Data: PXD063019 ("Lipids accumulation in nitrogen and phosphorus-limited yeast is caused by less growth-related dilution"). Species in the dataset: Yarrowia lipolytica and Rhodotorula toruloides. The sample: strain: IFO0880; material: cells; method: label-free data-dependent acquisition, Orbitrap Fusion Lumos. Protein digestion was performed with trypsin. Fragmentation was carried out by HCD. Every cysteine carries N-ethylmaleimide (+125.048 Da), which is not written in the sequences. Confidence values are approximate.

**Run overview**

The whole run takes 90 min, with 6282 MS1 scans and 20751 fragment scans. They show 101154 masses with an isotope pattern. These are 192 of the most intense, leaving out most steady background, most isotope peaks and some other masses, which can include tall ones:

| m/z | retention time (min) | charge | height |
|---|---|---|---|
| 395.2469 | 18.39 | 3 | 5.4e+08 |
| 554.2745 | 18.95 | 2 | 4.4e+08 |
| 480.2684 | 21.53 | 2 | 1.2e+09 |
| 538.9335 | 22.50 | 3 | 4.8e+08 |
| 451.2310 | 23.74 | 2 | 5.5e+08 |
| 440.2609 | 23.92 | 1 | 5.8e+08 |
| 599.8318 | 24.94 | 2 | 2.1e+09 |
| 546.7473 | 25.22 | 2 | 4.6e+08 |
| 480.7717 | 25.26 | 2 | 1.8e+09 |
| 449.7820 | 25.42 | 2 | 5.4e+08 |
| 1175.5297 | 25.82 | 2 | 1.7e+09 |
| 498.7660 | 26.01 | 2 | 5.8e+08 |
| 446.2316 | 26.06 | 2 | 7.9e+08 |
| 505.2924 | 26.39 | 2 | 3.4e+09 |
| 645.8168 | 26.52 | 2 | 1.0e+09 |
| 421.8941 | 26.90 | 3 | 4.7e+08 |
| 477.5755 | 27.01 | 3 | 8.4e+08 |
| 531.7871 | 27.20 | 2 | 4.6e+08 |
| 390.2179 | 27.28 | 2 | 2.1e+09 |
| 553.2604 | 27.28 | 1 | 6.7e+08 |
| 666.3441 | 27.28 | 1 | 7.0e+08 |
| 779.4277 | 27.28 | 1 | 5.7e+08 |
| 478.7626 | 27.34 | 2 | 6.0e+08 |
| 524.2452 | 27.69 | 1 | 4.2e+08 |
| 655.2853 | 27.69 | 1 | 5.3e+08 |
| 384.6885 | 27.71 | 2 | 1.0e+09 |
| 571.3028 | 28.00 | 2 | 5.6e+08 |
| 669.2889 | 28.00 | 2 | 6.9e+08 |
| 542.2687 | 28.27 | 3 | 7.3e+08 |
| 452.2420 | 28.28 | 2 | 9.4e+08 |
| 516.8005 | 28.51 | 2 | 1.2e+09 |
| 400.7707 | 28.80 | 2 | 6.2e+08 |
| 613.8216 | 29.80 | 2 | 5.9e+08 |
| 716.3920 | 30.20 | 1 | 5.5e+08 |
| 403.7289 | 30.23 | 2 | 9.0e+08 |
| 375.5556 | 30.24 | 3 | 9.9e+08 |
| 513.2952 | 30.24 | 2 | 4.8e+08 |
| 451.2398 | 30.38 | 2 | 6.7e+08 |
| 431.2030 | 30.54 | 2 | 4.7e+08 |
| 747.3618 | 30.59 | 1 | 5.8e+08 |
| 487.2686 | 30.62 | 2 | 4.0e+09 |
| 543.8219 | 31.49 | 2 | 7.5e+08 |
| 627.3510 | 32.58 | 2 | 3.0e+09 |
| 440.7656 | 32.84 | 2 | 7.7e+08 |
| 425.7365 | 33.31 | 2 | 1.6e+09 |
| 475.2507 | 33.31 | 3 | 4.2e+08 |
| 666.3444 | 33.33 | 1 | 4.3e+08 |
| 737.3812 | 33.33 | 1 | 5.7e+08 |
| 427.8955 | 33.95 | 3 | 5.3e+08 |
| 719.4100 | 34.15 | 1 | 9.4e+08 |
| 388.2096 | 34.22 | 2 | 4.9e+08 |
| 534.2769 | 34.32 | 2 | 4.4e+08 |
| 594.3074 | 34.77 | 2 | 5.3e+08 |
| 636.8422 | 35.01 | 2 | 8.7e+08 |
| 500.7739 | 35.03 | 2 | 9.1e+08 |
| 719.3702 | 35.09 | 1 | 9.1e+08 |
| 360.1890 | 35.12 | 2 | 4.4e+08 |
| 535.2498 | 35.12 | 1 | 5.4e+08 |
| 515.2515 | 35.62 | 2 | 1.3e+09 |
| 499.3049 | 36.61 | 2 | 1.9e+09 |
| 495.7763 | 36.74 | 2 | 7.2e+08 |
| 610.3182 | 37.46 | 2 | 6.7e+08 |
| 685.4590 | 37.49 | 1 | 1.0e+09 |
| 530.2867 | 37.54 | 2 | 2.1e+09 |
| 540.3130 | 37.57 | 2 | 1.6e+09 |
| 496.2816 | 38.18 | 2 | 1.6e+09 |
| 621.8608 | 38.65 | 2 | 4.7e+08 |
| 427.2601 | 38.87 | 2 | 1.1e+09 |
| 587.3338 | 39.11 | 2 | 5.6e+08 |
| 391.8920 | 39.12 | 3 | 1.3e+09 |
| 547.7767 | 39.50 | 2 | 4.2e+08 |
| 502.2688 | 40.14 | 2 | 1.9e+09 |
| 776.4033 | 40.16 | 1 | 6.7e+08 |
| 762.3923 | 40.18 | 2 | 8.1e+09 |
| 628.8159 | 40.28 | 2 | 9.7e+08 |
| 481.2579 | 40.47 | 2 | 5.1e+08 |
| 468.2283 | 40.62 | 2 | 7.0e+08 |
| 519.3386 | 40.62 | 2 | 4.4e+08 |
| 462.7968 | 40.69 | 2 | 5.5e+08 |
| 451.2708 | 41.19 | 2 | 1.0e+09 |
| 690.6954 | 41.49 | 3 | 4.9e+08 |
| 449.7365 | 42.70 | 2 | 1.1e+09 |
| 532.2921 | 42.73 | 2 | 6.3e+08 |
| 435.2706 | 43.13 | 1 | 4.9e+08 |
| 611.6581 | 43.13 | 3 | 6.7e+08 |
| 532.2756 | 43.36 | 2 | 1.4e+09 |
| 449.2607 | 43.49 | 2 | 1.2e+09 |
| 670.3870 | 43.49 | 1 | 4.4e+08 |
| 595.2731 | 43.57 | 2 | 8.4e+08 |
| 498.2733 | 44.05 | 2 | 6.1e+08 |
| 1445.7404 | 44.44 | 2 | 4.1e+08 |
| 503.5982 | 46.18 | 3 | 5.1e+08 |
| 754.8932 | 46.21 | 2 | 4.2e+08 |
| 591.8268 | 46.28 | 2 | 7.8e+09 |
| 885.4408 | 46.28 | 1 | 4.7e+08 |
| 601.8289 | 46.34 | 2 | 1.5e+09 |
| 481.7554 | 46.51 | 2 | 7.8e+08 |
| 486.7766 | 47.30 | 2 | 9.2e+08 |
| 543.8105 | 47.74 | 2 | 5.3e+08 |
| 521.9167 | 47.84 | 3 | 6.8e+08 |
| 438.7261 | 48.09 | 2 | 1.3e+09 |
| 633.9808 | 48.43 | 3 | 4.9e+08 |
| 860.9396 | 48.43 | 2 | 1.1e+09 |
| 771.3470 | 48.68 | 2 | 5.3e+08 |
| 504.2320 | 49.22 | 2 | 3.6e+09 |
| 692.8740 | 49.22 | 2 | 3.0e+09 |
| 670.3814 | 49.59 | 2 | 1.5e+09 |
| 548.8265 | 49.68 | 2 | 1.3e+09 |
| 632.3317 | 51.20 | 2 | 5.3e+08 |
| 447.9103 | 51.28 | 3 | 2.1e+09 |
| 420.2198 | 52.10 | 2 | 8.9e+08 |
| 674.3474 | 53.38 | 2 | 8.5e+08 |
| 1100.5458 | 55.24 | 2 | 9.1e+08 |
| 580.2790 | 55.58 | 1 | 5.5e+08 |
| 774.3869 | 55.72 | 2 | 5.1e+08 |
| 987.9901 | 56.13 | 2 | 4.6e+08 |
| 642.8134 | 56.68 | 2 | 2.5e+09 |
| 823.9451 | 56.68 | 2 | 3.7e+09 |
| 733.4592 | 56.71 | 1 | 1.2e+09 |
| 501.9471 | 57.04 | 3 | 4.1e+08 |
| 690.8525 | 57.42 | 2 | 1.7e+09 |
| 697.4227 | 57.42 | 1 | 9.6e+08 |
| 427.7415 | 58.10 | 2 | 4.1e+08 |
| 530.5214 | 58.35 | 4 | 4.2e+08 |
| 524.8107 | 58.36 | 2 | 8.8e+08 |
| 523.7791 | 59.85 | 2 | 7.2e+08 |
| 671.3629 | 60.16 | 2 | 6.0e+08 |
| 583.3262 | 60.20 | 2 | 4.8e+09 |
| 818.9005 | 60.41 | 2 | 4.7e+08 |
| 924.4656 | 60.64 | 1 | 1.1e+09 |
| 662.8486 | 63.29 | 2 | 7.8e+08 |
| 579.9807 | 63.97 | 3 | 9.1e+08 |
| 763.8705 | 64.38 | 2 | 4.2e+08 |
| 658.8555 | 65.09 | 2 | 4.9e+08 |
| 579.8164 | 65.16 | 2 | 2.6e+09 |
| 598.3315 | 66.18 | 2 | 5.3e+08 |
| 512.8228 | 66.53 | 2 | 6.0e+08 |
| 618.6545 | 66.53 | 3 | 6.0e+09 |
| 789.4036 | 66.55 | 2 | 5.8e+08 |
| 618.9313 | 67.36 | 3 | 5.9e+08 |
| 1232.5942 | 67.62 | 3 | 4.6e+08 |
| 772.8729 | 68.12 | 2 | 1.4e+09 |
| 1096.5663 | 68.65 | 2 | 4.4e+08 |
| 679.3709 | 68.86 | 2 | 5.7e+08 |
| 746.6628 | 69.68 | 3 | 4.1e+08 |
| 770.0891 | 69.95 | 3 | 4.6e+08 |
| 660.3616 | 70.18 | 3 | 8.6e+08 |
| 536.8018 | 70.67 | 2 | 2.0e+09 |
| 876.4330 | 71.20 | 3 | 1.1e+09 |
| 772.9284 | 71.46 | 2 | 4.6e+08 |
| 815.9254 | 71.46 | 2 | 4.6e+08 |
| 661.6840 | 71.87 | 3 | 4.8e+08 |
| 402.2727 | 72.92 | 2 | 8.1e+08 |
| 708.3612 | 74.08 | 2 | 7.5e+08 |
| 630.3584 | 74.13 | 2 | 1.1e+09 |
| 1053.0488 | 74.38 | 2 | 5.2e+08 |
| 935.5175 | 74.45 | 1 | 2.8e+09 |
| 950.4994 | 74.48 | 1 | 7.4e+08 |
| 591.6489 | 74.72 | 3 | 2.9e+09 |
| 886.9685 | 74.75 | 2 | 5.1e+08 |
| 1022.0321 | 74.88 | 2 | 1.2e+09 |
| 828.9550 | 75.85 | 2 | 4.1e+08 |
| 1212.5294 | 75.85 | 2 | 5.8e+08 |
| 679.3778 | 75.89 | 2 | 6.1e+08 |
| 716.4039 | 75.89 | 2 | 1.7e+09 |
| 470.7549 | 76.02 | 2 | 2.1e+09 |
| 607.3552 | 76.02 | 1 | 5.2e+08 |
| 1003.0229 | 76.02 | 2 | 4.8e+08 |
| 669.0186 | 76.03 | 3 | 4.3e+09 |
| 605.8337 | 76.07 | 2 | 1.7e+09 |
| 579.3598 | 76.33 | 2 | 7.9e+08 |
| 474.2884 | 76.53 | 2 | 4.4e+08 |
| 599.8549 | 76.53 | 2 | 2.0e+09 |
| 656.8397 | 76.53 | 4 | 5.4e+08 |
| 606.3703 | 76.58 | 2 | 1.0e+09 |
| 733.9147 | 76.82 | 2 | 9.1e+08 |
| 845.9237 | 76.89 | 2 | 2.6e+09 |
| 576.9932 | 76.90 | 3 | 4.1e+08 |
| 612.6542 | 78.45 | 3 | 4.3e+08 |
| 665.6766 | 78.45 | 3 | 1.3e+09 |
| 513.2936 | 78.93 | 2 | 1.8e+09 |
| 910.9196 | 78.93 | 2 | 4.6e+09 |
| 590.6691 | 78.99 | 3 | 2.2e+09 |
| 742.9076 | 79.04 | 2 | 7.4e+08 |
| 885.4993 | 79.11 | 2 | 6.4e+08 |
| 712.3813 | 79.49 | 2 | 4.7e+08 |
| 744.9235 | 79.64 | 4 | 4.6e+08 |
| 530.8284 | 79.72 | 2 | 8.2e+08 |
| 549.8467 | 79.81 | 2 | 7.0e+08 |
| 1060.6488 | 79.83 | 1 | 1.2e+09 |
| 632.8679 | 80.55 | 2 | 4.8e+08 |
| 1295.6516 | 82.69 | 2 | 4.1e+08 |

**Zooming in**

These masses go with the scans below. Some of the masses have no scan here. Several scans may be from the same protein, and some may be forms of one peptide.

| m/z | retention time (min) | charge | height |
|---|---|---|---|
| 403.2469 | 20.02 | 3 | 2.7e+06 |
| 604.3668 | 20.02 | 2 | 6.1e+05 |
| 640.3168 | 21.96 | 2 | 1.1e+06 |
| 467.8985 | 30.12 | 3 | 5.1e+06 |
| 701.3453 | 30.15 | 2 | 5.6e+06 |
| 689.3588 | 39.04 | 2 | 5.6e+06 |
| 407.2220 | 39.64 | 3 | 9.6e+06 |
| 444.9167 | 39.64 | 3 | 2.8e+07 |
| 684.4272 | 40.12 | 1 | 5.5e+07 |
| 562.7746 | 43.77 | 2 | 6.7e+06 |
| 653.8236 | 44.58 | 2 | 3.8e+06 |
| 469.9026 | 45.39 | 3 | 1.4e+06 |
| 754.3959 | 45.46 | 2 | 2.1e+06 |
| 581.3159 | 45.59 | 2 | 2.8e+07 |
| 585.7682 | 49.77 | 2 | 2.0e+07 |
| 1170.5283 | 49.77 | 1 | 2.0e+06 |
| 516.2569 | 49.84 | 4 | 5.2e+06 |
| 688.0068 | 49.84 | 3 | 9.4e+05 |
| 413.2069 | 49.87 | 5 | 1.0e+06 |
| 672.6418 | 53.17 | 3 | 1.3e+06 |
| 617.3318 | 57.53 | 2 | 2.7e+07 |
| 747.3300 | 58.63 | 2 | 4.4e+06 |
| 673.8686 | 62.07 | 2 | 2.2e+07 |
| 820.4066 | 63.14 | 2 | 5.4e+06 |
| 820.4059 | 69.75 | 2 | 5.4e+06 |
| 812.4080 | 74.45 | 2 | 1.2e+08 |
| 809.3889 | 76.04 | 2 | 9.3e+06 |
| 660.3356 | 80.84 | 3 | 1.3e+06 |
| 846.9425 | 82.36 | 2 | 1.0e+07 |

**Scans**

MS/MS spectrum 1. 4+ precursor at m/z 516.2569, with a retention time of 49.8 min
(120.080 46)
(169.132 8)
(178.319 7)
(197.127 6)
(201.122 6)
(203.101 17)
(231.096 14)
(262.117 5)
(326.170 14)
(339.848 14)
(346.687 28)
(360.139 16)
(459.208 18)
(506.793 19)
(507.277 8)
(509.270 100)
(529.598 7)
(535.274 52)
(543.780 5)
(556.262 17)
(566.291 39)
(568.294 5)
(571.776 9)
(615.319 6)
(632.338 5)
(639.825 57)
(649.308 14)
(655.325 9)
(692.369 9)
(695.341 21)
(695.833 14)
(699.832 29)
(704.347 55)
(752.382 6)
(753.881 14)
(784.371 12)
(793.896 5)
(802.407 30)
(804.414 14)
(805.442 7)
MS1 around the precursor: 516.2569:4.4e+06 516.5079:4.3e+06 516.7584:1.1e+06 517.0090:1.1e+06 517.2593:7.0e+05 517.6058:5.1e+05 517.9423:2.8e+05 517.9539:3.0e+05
Annotation: 120.080 = F immonium, 169.132 = internal VP-28, 197.127 = internal VP, 203.101 = a2, 231.096 = b2, 262.117 = internal FN, 326.170 = internal EVP, 339.848 = y8^3, 346.687 = y5^2, 360.139 = b3, 459.208 = b4, 509.270 = y8^2, 535.274 = y13^3, 556.262 = b5, 566.291 = y9^2, 568.294 = y14^3, 639.825 = y10^2, 655.325 = b6, 692.369 = y5, 695.341 = y11-18^2, 695.833 = y11-17^2, 704.347 = y11^2, 753.881 = y12^2, 784.371 = b7, 793.896 = y13-17^2, 802.407 = y13^2
Best match: TEEVPVEFNPLDHSHRR (secure, 99%)
From: Galactose-1-phosphate uridylyltransferase (AAT19DRAFT_11332, A0A2S9ZXY1)

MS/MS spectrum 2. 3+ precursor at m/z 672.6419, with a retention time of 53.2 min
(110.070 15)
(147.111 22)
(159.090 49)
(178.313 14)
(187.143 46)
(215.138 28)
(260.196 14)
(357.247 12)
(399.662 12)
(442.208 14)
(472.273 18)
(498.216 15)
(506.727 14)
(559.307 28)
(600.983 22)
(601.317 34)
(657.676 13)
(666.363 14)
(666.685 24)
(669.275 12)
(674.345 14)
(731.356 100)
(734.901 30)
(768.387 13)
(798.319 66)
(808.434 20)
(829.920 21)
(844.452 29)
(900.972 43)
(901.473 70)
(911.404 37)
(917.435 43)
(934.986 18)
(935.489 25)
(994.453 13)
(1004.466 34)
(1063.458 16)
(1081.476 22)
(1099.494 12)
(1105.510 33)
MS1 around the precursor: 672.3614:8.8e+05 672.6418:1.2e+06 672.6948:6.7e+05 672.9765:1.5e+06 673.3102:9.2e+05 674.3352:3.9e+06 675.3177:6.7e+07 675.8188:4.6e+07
Annotation: 110.070 = H immonium, 147.111 = y1, 159.090 = W immonium, 187.143 = internal IT-28, 215.138 = internal IT, 260.196 = y2, 399.662 = b7^2, 472.273 = y4, 498.216 = b9-17^2, 506.727 = b9^2, 559.307 = y5, 669.275 = b6, 731.356 = y7, 798.319 = b7, 911.404 = b8, 917.435 = y8, 1004.466 = y9, 1081.476 = b10-18, 1099.494 = b10, 1105.510 = y10
Best match: NSAHMQEITSWGDSPDLK (secure, 99%)
From: BY PROTMAP: gi|342320207|gb|EGU12149.1| putative Microtubule-associated protein [Rhodotorula glutinis ATCC 204091] (FGENESH: predicted gene_11.157, A0A0K3CMW8)

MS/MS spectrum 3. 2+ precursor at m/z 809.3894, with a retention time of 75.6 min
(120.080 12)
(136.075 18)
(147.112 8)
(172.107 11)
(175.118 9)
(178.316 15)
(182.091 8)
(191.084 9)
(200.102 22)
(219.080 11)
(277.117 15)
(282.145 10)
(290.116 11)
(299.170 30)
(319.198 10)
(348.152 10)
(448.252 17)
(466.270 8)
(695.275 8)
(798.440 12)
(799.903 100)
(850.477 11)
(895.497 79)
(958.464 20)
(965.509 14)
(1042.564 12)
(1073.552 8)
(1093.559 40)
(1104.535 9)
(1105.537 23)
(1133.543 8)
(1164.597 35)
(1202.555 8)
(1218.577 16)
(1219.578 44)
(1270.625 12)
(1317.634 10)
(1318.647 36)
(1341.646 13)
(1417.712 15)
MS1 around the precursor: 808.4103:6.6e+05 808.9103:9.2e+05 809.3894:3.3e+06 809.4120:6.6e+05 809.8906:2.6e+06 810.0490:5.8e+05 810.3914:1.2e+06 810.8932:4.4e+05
Annotation: 120.080 = F immonium, 175.118 = y1, 277.117 = b2, 348.152 = b3, 448.252 = y8^2, 798.440 = y7, 895.497 = y8, 1042.564 = y9, 1270.625 = y10, 1341.646 = y11
Best match: FEACFPPGVIEQR (secure, 99%)
From: DNA-directed RNA polymerases I and III subunit RPAC1 (FGENESH: predicted gene_13.171, A0A0K3CPU6)
Looks chimeric with: QAVVNFENTFFATK/2 at m/z 808.41, with 147.112 = y1, 200.102 = b2, 299.170 = b3, 319.198 = y3, 1104.535 = y9, 1218.577 = y10, 1317.634 = y11

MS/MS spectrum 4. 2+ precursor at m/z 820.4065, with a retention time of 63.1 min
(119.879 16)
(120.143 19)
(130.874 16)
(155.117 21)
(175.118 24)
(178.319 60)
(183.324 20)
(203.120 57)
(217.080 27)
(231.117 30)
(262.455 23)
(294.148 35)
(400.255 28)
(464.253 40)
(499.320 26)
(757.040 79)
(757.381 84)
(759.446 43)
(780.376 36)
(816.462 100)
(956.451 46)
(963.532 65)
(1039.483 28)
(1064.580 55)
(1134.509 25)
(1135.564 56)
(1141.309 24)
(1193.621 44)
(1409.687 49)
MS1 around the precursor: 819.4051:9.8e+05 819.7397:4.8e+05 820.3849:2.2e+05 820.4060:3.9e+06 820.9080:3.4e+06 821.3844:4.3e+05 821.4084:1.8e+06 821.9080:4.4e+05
Annotation: 203.120 = a2, 217.080 = internal SE, 231.117 = b2, 294.148 = y2, 400.255 = y4-64, 464.253 = y4, 499.320 = y5-64, 759.446 = y7, 816.462 = y8, 963.532 = y9, 1064.580 = y10, 1193.621 = y11, 1409.687 = y13
Best match: VMSEETFGPVVGIM(ox)K (secure, 99%)
From: Succinate semialdehyde dehydrogenase (AAT19DRAFT_16836, A0A2T0A4G9)

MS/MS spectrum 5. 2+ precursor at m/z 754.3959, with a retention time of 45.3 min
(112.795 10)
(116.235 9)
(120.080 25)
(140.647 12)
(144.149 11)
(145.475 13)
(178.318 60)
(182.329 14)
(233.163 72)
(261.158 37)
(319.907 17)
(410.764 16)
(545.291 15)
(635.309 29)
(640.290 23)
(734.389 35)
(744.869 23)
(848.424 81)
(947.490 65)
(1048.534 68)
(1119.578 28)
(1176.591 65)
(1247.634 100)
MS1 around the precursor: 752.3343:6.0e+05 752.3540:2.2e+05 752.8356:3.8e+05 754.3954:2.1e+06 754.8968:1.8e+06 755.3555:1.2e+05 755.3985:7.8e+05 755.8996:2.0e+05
Annotation: 120.080 = F immonium, 233.163 = a2, 261.158 = b2, 635.309 = y6, 734.389 = y7, 848.424 = y8, 947.490 = y9, 1048.534 = y10, 1119.578 = y11, 1176.591 = y12, 1247.634 = y13
Best match: FIAGATVNVNSTASR (secure, 99%)
From: Glycogen debranching enzyme (FGENESH: predicted gene_2.643, A0A0K3C9R9)

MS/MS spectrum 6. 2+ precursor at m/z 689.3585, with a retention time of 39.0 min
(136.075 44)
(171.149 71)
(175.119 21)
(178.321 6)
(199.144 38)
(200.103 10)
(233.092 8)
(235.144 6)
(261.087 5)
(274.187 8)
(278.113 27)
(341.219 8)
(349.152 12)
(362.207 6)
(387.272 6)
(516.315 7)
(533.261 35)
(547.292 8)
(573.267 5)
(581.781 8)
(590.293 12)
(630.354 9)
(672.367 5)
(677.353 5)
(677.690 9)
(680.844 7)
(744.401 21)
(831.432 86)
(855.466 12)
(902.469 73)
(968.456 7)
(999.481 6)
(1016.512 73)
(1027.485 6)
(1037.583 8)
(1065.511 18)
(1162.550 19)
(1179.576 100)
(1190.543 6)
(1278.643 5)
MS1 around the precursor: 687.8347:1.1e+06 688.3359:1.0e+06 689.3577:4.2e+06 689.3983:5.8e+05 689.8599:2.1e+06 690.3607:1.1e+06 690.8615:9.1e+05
Annotation: -
Best match: none found

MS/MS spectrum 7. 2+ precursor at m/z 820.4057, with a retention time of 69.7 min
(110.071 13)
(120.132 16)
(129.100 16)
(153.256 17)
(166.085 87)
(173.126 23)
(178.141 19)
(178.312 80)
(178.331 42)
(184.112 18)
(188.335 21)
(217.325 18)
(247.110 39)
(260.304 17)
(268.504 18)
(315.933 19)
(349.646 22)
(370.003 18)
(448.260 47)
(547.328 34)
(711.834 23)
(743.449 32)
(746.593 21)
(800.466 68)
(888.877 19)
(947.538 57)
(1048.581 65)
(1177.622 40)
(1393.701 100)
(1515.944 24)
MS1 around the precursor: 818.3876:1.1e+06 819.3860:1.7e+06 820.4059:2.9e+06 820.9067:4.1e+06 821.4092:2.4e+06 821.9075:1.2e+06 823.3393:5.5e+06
Annotation: 129.100 = y1-18, 247.110 = b2, 448.260 = y4, 547.328 = y5, 743.449 = y7, 800.466 = y8, 947.538 = y9, 1048.581 = y10, 1177.622 = y11, 1393.701 = y13
Best match: VM(ox)SEETFGPVVGIMK (secure, 99%)
From: Succinate semialdehyde dehydrogenase (AAT19DRAFT_16836, A0A2T0A4G9)

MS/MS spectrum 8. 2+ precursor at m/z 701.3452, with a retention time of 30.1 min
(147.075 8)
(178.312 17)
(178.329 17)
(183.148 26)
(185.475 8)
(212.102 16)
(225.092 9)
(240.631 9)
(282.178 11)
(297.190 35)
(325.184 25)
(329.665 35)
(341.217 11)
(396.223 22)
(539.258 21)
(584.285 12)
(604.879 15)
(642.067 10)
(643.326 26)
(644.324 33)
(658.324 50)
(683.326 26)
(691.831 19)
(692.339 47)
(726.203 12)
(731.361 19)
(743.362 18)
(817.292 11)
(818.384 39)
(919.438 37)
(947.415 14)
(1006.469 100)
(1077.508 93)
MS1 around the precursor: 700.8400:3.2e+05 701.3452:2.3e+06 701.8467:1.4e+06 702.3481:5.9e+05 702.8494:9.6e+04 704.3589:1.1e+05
Annotation: 212.102 = b3, 282.178 = internal PIA, 297.190 = a4, 325.184 = b4, 396.223 = b5, 539.258 = y10^2, 584.285 = y5, 644.324 = y12^2, 692.339 = precursor-18^2, 731.361 = y6, 818.384 = y7, 919.438 = y8, 1006.469 = y9, 1077.508 = y10
Best match: GGPIASTSFNHTGR (secure, 99%)
From: PolyA+ RNA export (AAT19DRAFT_8720, A0A2T0AI38)

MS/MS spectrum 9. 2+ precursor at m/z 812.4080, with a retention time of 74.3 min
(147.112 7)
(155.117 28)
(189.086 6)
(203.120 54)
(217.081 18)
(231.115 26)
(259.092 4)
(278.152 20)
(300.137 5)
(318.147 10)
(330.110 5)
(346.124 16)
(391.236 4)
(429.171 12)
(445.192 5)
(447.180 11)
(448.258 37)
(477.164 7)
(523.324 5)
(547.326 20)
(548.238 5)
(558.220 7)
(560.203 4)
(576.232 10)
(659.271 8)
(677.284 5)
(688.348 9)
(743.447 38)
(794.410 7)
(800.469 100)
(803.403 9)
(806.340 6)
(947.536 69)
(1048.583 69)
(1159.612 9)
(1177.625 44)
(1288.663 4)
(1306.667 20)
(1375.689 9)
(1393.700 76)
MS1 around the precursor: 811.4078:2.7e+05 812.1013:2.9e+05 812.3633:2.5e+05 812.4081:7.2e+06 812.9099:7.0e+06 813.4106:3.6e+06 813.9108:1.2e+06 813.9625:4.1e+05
Relative to scan 7, the neutral mass is about 16.00 Da lighter. Shared peaks include that scan's y4, y5, y7, y8, y9, y10, y11 and y13. Moved by the same mass: scan 7's b2 to 231.115.
Annotation: 147.112 = y1, 189.086 = internal SE-28, 203.120 = a2, 217.081 = internal SE, 231.115 = b2, 259.092 = internal EE, 278.152 = y2, 300.137 = b3-18, 318.147 = b3, 346.124 = internal SEE, 391.236 = y3, 448.258 = y4, 477.164 = internal MSEE, 547.326 = y5, 548.238 = a5, 558.220 = b5-18, 576.232 = b5, 659.271 = b6-18, 677.284 = b6, 688.348 = y13-18^2, 743.447 = y7, 800.469 = y8, 803.403 = precursor-18^2, 806.340 = b7-18, 947.536 = y9, 1048.583 = y10, 1159.612 = y11-18, 1177.625 = y11, 1288.663 = y12-18, 1306.667 = y12, 1375.689 = y13-18, 1393.700 = y13
Best match: VMSEETFGPVVGIMK (secure, 99%)
From: Succinate semialdehyde dehydrogenase (AAT19DRAFT_16836, A0A2T0A4G9)

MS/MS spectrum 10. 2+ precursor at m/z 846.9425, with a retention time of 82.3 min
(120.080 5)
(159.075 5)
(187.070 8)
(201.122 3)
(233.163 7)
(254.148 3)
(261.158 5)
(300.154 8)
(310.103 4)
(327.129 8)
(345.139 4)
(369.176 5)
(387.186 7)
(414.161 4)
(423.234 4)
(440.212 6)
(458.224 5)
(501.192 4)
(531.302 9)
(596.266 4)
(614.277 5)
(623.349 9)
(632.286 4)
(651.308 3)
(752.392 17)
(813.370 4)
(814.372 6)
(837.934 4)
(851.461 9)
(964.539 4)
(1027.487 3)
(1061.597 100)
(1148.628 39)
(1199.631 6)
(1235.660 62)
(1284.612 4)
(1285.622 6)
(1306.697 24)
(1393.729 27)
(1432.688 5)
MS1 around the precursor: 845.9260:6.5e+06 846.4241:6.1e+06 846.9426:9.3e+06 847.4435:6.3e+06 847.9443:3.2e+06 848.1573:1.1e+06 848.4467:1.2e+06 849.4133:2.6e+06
Annotation: 120.080 = F immonium, 159.075 = a2, 187.070 = b2, 201.122 = internal IS, 233.163 = internal LF-28, 261.158 = internal LF, 300.154 = b3, 369.176 = b4-18, 387.186 = b4, 423.234 = y3, 440.212 = b5-18, 458.224 = b5, 531.302 = y9^2, 614.277 = b7-18, 623.349 = y5, 632.286 = b7, 752.392 = y6, 837.934 = precursor-18^2, 851.461 = y7, 964.539 = y8, 1061.597 = y9, 1148.628 = y10, 1235.660 = y11, 1306.697 = y12, 1393.729 = y13
Best match: GEISASSPLVESLFTR (secure, 99%)
From: Glycogen debranching enzyme (FGENESH: predicted gene_2.643, A0A0K3C9R9)

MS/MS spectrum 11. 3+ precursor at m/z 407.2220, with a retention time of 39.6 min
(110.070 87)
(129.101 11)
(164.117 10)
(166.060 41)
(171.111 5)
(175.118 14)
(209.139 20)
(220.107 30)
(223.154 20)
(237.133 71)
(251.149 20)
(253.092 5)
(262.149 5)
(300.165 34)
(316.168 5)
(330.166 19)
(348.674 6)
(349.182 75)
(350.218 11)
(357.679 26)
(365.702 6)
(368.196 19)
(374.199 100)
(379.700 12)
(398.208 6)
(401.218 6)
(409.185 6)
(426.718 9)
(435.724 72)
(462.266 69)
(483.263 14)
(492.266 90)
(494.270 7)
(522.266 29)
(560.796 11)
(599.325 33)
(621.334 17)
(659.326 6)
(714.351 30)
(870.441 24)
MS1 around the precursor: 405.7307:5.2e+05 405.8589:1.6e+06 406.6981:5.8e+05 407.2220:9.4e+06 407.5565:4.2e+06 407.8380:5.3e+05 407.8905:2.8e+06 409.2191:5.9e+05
Annotation: 110.070 = H immonium, 171.111 = internal LG, 175.118 = y1, 209.139 = a2, 223.154 = internal HL-28, 237.133 = b2, 251.149 = internal HL, 253.092 = internal DH, 262.149 = y2, 300.165 = y5^2, 348.674 = y6-18^2, 349.182 = y3, 350.218 = b3, 357.679 = y6^2, 374.199 = y10^3, 379.700 = b7^2, 398.208 = y7-18^2, 401.218 = precursor-18^3, 409.185 = internal GVDH, 426.718 = y8-18^2, 435.724 = y8^2, 462.266 = y4, 483.263 = y9-18^2, 492.266 = y9^2, 560.796 = y10^2, 599.325 = y5, 621.334 = b6, 714.351 = y6, 870.441 = y8
Best match: VHLGVDHLSSR (secure, 99%)
From: Succinate semialdehyde dehydrogenase (AAT19DRAFT_16836, A0A2T0A4G9)

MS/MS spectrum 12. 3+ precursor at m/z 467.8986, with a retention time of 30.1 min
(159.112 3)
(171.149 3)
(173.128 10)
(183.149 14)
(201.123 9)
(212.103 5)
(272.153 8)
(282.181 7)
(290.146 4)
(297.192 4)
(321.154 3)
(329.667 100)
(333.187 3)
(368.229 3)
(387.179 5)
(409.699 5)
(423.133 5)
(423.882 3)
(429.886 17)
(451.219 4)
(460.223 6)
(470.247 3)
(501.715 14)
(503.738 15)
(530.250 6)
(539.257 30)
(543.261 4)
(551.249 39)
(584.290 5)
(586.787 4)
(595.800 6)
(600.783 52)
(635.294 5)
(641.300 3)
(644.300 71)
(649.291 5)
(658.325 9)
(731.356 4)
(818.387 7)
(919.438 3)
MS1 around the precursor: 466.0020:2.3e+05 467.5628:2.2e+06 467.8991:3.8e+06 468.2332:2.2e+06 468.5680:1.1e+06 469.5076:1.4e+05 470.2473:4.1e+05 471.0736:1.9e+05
Same neutral mass as scan 8, in a different charge state and at about the same time. The peaks in common include scan 8's b3, y5, y6, y7, y8 and y10^2.
Annotation: 212.103 = b3, 282.181 = internal PIA, 333.187 = y3, 409.699 = y7^2, 429.886 = y12^3, 451.219 = y8-18^2, 460.223 = y8^2, 470.247 = y4, 503.738 = y9^2, 530.250 = y10-18^2, 539.257 = y10^2, 584.290 = y5, 595.800 = y11^2, 731.356 = y6, 818.387 = y7, 919.438 = y8
Best match: GGPIASTSFNHTGR (secure, 99%)
From: PolyA+ RNA export (AAT19DRAFT_8720, A0A2T0AI38)

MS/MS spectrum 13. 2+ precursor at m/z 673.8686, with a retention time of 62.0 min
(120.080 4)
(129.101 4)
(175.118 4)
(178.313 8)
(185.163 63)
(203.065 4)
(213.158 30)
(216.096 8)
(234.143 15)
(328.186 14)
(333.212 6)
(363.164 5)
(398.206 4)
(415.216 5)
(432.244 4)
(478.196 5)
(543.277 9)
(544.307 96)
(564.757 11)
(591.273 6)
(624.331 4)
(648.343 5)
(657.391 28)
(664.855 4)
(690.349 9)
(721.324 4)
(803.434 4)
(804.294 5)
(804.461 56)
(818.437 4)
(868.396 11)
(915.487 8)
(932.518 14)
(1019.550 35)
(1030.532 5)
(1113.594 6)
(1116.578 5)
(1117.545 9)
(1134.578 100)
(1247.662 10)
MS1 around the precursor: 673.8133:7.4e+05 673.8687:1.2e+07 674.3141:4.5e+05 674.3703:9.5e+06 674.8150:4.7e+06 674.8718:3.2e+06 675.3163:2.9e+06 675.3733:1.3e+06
Annotation: 120.080 = F immonium, 129.101 = y1-18, 185.163 = a2, 203.065 = internal DS, 213.158 = b2, 216.096 = internal SQ, 234.143 = y2, 328.186 = b3, 333.212 = y3, 363.164 = internal SQF, 415.216 = b4, 543.277 = b5, 544.307 = y5, 624.331 = y11^2, 657.391 = y6, 690.349 = b6, 803.434 = b7, 804.461 = y7, 915.487 = y8-17, 932.518 = y8, 1019.550 = y9, 1113.594 = b10, 1117.545 = y10-17, 1134.578 = y10, 1247.662 = y11
Best match: VLDSQFLPNVSK (secure, 99%)
From: RHTO0S07e03246g2_1 (RHTO0S_07e03246g, A0A061B4X3)

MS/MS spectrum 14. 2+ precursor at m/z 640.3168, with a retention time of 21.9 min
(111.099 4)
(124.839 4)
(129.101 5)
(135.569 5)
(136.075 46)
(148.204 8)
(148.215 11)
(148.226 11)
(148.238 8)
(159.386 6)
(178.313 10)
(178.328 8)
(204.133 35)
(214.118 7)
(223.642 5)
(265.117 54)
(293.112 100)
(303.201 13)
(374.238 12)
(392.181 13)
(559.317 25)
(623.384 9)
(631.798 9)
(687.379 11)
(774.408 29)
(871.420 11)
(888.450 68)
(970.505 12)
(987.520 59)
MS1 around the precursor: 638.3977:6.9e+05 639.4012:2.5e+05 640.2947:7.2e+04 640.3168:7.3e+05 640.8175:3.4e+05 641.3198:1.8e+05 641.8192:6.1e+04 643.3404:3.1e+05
Annotation: 129.101 = y1-18, 136.075 = Y immonium, 204.133 = y2, 214.118 = internal VN, 265.117 = a2, 293.112 = b2, 303.201 = y3, 374.238 = y4, 392.181 = b3, 559.317 = y6, 631.798 = precursor-17^2, 687.379 = y7, 774.408 = y8, 871.420 = y9-17, 888.450 = y9, 987.520 = y10
Best match: YEVNSQGQAVGK (secure, 99%)
From: PolyA+ RNA export (AAT19DRAFT_8720, A0A2T0AI38)

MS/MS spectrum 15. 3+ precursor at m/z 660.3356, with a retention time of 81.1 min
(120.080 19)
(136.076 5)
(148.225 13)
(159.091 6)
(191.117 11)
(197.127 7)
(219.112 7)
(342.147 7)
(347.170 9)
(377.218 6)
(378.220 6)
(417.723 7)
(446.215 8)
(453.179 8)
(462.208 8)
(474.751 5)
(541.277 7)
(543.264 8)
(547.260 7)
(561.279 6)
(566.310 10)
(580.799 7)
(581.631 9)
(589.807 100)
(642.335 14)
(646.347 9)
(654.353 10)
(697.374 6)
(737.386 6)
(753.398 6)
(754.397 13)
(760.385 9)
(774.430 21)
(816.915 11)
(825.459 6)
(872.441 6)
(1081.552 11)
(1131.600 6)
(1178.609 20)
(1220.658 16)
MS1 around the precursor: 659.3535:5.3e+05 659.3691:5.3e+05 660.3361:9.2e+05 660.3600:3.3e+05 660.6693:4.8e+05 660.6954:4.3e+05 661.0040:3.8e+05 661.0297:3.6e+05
Annotation: 120.080 = F immonium, 159.091 = W immonium, 191.117 = a2, 219.112 = b2, 342.147 = internal LC, 347.170 = b3, 541.277 = y9^2, 580.799 = y10-18^2, 589.807 = y10^2, 646.347 = y11^2, 697.374 = y6, 760.385 = y12^2, 816.915 = y13^2, 872.441 = y14-17^2, 1081.552 = y9, 1178.609 = y10
Best match: FAQLCLPPTWSQLGHR (probable, 90%)
From: Glycogen debranching enzyme (FGENESH: predicted gene_2.643, A0A0K3C9R9)

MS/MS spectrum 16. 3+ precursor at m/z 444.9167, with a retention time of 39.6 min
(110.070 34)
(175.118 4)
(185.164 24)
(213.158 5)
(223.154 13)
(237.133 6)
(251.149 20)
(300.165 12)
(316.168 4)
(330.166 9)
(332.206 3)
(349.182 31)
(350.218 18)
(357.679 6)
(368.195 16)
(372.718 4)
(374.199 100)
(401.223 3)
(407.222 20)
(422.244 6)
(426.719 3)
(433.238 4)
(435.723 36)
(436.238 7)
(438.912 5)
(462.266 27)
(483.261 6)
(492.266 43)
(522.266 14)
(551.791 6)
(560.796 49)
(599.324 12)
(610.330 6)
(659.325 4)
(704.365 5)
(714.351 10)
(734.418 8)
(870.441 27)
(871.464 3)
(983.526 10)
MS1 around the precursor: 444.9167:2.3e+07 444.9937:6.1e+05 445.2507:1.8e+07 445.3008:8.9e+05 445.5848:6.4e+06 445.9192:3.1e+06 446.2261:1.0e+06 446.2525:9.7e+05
Against scan 11, this peptide measures about 113.08 Da heavier. The two peak together, so the shorter may have broken off the longer in the ion source. Recurring here: that scan's y5^2, y6, y6^2, y8, y8^2, y9^2, y10^2 and y10^3. Shifted by that mass, divided by the ion's charge: that scan's b2 to 350.218 (b3 here), b6 to 734.418 (b7 here), b7^2 to 436.238 (b8^2 here).
Annotation: 110.070 = H immonium, 175.118 = y1, 185.164 = a2, 213.158 = b2, 223.154 = internal HL-28, 237.133 = internal VH, 251.149 = internal HL, 300.165 = y5^2, 332.206 = b3-18, 349.182 = y3, 350.218 = b3, 357.679 = y6^2, 374.199 = y10^3, 407.222 = y11^3, 426.719 = y8-18^2, 435.723 = y8^2, 436.238 = b8^2, 438.912 = precursor-18^3, 462.266 = y4, 483.261 = y9-18^2, 492.266 = y9^2, 551.791 = y10-18^2, 560.796 = y10^2, 599.324 = y5, 610.330 = y11^2, 714.351 = y6, 734.418 = b7, 870.441 = y8, 983.526 = y9
Best match: LVHLGVDHLSSR (secure, 99%)
From: Succinate semialdehyde dehydrogenase (AAT19DRAFT_16836, A0A2T0A4G9)

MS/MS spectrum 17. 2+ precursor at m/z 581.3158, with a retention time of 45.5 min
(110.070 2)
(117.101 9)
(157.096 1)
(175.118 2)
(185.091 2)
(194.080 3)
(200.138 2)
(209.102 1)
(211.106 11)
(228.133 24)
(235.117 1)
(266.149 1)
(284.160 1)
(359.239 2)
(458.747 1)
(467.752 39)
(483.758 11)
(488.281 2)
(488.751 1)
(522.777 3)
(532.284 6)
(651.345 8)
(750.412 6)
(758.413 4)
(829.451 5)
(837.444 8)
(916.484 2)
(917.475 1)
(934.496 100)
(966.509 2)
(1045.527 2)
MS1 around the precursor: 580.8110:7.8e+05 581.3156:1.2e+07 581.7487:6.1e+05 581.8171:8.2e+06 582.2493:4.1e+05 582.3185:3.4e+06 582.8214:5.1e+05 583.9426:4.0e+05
Annotation: 157.096 = internal PS-28, 175.118 = y1, 185.091 = internal PS, 200.138 = a2, 211.106 = b2-17, 228.133 = b2, 266.149 = internal PSV-18, 284.160 = internal PSV, 359.239 = y3, 458.747 = y8-18^2, 467.752 = y8^2, 488.281 = y4, 522.777 = y9-18^2, 651.345 = y5, 750.412 = y6, 837.444 = y7, 916.484 = y8-18, 917.475 = y8-17, 934.496 = y8, 1045.527 = y9-17
Best match: VQPSVYEAIR (secure, 99%)
From: BY PROTMAP: gi|472581997|gb|EMS19705.1| protein of cation efflux protein family, iron transporter [Rhodosporidium toruloides NP11] gi|647395046|emb|CDR36282.1| RHTO0S01e18228g1_1 [Rhodosporidium to... (FGENESH: predicted gene_1.823, A0A0K3C8L3)

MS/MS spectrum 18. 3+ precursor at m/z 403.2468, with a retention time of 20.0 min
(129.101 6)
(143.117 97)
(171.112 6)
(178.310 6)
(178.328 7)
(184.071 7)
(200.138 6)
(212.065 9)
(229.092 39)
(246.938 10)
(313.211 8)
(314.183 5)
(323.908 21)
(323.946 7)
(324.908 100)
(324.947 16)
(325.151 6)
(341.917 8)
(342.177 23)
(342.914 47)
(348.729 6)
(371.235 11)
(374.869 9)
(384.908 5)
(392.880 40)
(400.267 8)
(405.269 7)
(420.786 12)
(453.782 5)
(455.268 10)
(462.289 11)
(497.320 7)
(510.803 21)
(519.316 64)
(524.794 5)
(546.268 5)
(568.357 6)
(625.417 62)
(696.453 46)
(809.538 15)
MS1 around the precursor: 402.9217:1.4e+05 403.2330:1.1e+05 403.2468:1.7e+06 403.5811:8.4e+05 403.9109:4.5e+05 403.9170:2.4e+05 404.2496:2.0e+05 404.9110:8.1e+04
Annotation: 129.101 = y1-18, 143.117 = a2, 171.112 = b2, 229.092 = internal NN, 313.211 = y5^2, 342.177 = internal INN, 348.729 = y6^2, 400.267 = y3, 405.269 = y7^2, 453.782 = y8-17^2, 462.289 = y8^2, 510.803 = y9-17^2, 519.316 = y9^2, 625.417 = y5, 696.453 = y6, 809.538 = y7
Best match: GINNIAPKPRK (secure, 99%)
From: RHTO0S09e06502g1_1 (RHTO0S_09e06502g, A0A061BCB1)

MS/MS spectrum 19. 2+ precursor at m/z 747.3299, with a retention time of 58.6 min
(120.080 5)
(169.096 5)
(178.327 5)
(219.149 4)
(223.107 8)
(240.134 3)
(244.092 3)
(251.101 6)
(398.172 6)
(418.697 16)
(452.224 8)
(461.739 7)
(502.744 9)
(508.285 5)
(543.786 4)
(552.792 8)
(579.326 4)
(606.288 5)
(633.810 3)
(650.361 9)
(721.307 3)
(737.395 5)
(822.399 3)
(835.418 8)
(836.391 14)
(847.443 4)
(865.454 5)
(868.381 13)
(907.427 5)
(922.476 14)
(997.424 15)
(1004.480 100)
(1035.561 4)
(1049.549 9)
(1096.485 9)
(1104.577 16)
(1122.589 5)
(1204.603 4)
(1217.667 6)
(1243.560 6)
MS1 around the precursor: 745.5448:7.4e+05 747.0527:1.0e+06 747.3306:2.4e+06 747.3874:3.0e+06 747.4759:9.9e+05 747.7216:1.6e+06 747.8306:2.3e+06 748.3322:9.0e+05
Annotation: 120.080 = F immonium, 223.107 = a2, 251.101 = b2, 398.172 = b3, 606.288 = y6, 721.307 = y7, 868.381 = y8, 997.424 = y9, 1096.485 = y10, 1243.560 = y11
Best match: SYFVEFDSASGER (secure, 99%)
From: Glycogen debranching enzyme (FGENESH: predicted gene_2.643, A0A0K3C9R9)

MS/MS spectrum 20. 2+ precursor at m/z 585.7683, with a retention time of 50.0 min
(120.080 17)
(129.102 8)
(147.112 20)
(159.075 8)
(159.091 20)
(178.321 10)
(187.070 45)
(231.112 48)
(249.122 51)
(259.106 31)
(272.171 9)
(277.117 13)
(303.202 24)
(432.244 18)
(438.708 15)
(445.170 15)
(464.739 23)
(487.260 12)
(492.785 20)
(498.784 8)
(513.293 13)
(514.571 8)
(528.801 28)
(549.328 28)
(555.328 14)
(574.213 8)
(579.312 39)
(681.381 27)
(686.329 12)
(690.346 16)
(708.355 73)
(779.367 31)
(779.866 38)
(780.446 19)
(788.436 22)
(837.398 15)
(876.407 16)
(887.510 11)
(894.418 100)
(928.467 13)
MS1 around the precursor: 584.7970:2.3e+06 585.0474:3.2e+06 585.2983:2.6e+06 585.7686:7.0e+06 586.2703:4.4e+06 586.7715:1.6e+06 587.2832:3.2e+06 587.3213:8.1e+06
Annotation: 120.080 = F immonium, 129.102 = y1-18, 147.112 = y1, 159.075 = internal GE-28, 187.070 = internal GE, 249.122 = a2, 259.106 = b2-18, 277.117 = b2, 303.202 = y3, 432.244 = y4, 438.708 = y8-18^2, 445.170 = b4-18, 574.213 = b5-18, 579.312 = y5, 690.346 = y6-18, 708.355 = y6, 837.398 = y7, 876.407 = y8-18, 894.418 = y8
Best match: EFGEEFEGVK (secure, 99%)
From: BY PROTMAP: gi|342320207|gb|EGU12149.1| putative Microtubule-associated protein [Rhodotorula glutinis ATCC 204091] (FGENESH: predicted gene_11.157, A0A0K3CMW8)
Looks chimeric with: RWIGPAVWEDSHNPGAYRPK/4 at m/z 584.80, with 513.293 = b4, 681.381 = b6, 780.446 = b7, 788.436 = y7

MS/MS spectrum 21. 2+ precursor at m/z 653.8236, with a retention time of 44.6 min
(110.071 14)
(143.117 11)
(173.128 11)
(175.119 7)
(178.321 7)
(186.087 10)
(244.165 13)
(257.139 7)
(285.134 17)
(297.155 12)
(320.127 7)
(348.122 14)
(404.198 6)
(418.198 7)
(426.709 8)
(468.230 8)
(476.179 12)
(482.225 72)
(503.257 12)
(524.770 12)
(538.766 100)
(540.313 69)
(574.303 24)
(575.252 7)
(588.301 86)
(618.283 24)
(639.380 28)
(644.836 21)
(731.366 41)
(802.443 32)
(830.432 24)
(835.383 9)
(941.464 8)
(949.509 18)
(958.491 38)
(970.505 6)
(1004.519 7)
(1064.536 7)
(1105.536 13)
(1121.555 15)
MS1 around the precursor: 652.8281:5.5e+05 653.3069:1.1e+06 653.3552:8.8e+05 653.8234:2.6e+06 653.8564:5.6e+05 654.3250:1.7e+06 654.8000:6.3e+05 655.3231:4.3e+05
Annotation: 186.087 = b2, 244.165 = y2, 297.155 = internal PAQ, 540.313 = y5, 639.380 = y6, 802.443 = y7, 949.509 = y8, 1064.536 = y9, 1121.555 = y10
Best match: ANGDFYVPAQPK (secure, 99%)
From: RHTO0S09e06502g1_1 (RHTO0S_09e06502g, A0A061BCB1)

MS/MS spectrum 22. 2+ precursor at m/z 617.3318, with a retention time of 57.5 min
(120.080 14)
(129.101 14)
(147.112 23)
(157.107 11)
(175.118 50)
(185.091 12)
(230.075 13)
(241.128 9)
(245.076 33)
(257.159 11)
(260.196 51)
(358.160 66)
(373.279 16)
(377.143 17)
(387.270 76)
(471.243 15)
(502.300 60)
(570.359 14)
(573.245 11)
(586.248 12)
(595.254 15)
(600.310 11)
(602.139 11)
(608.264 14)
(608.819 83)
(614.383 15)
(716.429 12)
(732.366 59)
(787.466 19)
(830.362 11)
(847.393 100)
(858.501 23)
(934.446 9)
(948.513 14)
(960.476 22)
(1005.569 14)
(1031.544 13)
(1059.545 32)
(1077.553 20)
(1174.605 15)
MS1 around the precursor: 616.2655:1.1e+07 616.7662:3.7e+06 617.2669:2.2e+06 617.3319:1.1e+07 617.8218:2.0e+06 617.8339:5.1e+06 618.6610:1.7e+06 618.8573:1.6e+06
Annotation: 120.080 = F immonium, 157.107 = y1-18, 175.118 = y1, 257.159 = y2-17, 387.270 = y3, 502.300 = y4, 600.310 = b5-17, 608.819 = precursor-17^2, 732.366 = b6, 830.362 = b7-17, 847.393 = b7, 948.513 = y8, 960.476 = b8, 1031.544 = a9, 1059.545 = b9, 1077.553 = y9
Best match: REAFIN(deam)DLVR (secure, 99%)
From: RHTO0S09e06502g1_1 (RHTO0S_09e06502g, A0A061BCB1)

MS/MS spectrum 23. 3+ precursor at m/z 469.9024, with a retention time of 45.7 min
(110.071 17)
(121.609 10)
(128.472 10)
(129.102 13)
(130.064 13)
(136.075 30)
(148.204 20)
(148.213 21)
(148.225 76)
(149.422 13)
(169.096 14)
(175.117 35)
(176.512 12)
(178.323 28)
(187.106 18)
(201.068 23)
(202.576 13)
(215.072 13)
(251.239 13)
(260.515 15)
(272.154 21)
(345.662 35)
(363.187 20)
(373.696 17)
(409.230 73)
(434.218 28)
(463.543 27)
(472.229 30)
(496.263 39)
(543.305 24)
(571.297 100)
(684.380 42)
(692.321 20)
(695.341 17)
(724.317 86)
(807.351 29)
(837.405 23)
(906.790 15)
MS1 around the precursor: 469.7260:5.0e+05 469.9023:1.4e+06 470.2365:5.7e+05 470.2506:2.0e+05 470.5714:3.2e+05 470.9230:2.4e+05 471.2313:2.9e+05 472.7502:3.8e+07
Annotation: 110.071 = H immonium, 175.117 = y1, 409.230 = y3, 472.229 = b3, 496.263 = y4, 543.305 = a4, 571.297 = b4, 684.380 = b5, 724.317 = y5, 837.405 = y6
Best match: REWVLCSPHR (secure, 99%)
From: Galactose-1-phosphate uridylyltransferase (AAT19DRAFT_11332, A0A2S9ZXY1)

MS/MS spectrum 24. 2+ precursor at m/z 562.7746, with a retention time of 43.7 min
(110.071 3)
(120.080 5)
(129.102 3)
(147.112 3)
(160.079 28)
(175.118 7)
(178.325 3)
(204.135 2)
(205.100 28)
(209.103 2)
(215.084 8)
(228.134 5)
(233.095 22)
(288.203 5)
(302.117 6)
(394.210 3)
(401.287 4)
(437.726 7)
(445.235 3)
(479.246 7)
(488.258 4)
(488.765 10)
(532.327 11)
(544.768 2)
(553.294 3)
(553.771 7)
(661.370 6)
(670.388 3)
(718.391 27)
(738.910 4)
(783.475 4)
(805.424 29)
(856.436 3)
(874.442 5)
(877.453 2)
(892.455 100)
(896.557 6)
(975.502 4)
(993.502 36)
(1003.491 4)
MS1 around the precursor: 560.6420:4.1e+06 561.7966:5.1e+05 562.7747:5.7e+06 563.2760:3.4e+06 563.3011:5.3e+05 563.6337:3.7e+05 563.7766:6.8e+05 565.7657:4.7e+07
Annotation: 175.118 = y1, 205.100 = a2, 215.084 = b2-18, 233.095 = b2, 288.203 = y2, 302.117 = b3-18, 394.210 = y7-18^2, 401.287 = y3, 437.726 = y8-18^2, 532.327 = y4, 553.771 = precursor-18^2, 661.370 = y5, 718.391 = y6, 805.424 = y7, 874.442 = y8-18, 892.455 = y8, 993.502 = y9
Best match: MTSSGEMILR (secure, 99%)
From: Cytoplasm protein (Rt10032_c15g5565, A0A511KMF0)

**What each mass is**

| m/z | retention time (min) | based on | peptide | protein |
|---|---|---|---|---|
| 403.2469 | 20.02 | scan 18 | GINNIAPKPRK | RHTO0S09e06502g1_1 (A0A061BCB1) |
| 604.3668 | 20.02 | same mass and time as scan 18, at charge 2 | GINNIAPKPRK | RHTO0S09e06502g1_1 (A0A061BCB1) |
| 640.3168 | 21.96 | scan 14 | YEVNSQGQAVGK | PolyA+ RNA export (A0A2T0AI38) |
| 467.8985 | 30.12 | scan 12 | GGPIASTSFNHTGR | PolyA+ RNA export (A0A2T0AI38) |
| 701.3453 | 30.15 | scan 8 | GGPIASTSFNHTGR | PolyA+ RNA export (A0A2T0AI38) |
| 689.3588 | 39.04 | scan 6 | no label | - |
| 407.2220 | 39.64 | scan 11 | VHLGVDHLSSR | Succinate semialdehyde dehydrogenase (A0A2T0A4G9) |
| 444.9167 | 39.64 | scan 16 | LVHLGVDHLSSR | Succinate semialdehyde dehydrogenase (A0A2T0A4G9) |
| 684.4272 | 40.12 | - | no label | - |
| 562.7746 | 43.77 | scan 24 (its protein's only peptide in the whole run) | MTSSGEMILR | Cytoplasm protein (A0A511KMF0) (rests on one peptide) |
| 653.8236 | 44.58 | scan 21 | ANGDFYVPAQPK | RHTO0S09e06502g1_1 (A0A061BCB1) |
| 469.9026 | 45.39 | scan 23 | REWVLCSPHR | Galactose-1-phosphate uridylyltransferase (A0A2S9ZXY1) |
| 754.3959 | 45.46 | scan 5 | FIAGATVNVNSTASR | Glycogen debranching enzyme (A0A0K3C9R9) |
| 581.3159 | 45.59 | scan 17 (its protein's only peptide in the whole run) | VQPSVYEAIR | BY PROTMAP: gi|472581997|gb|EMS19705.1| protein of cation efflux protein family, iron transporter [Rhodosporidium toruloides NP11] gi|647395046|emb|CDR36282.1| RHTO0S01e18228g1_1 [Rhodosporidium to... (A0A0K3C8L3) (rests on one peptide) |
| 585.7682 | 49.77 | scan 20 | EFGEEFEGVK | BY PROTMAP: gi|342320207|gb|EGU12149.1| putative Microtubule-associated protein [Rhodotorula glutinis ATCC 204091] (A0A0K3CMW8) |
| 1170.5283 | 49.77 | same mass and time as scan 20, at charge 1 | EFGEEFEGVK | BY PROTMAP: gi|342320207|gb|EGU12149.1| putative Microtubule-associated protein [Rhodotorula glutinis ATCC 204091] (A0A0K3CMW8) |
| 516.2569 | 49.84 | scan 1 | TEEVPVEFNPLDHSHRR | Galactose-1-phosphate uridylyltransferase (A0A2S9ZXY1) |
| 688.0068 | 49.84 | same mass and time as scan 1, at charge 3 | TEEVPVEFNPLDHSHRR | Galactose-1-phosphate uridylyltransferase (A0A2S9ZXY1) |
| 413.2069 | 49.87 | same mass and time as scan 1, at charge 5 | TEEVPVEFNPLDHSHRR | Galactose-1-phosphate uridylyltransferase (A0A2S9ZXY1) |
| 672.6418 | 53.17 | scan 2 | NSAHMQEITSWGDSPDLK | BY PROTMAP: gi|342320207|gb|EGU12149.1| putative Microtubule-associated protein [Rhodotorula glutinis ATCC 204091] (A0A0K3CMW8) |
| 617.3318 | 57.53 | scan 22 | REAFIN(deam)DLVR | RHTO0S09e06502g1_1 (A0A061BCB1) |
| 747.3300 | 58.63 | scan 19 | SYFVEFDSASGER | Glycogen debranching enzyme (A0A0K3C9R9) |
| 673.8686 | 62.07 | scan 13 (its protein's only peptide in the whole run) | VLDSQFLPNVSK | RHTO0S07e03246g2_1 (A0A061B4X3) (rests on one peptide) |
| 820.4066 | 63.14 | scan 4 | VMSEETFGPVVGIM(ox)K | Succinate semialdehyde dehydrogenase (A0A2T0A4G9) |
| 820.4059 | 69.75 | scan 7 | VM(ox)SEETFGPVVGIMK | Succinate semialdehyde dehydrogenase (A0A2T0A4G9) |
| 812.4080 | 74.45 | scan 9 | VMSEETFGPVVGIMK | Succinate semialdehyde dehydrogenase (A0A2T0A4G9) |
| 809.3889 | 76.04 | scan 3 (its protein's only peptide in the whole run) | FEACFPPGVIEQR | DNA-directed RNA polymerases I and III subunit RPAC1 (A0A0K3CPU6) (rests on one peptide) |
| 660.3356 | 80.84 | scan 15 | FAQLCLPPTWSQLGHR | Glycogen debranching enzyme (A0A0K3C9R9) |
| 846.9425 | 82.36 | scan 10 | GEISASSPLVESLFTR | Glycogen debranching enzyme (A0A0K3C9R9) |

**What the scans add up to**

- Scans 1 and 23: 2 peptides of Galactose-1-phosphate uridylyltransferase (AAT19DRAFT_11332, A0A2S9ZXY1). These scans cover residues 13-29 and 35-44 of its 405 residues.
- Scans 2 and 20: 2 peptides of BY PROTMAP: gi|342320207|gb|EGU12149.1| putative Microtubule-associated protein [Rhodotorula glutinis ATCC 204091] (FGENESH: predicted gene_11.157, A0A0K3CMW8). These scans cover residues 163-172 and 890-907 of its 1114 residues.
- Scans 4, 7, 9, 11 and 16: 3 peptides of Succinate semialdehyde dehydrogenase (AAT19DRAFT_16836, A0A2T0A4G9). These scans cover residues 55-66 and 372-386 of its 472 residues.
- Scans 5, 10, 15 and 19: 4 peptides of Glycogen debranching enzyme (FGENESH: predicted gene_2.643, A0A0K3C9R9). These scans cover residues 136-148, 420-435, 512-527 and 867-881 of its 1598 residues.
- Scans 8, 12 and 14: 2 peptides of PolyA+ RNA export (AAT19DRAFT_8720, A0A2T0AI38). These scans cover residues 109-120 and 349-362 of its 403 residues.
- Scans 18, 21 and 22: 3 peptides of RHTO0S09e06502g1_1 (RHTO0S_09e06502g, A0A061BCB1). These scans cover residues 71-82, 91-101 and 231-240 of its 243 residues.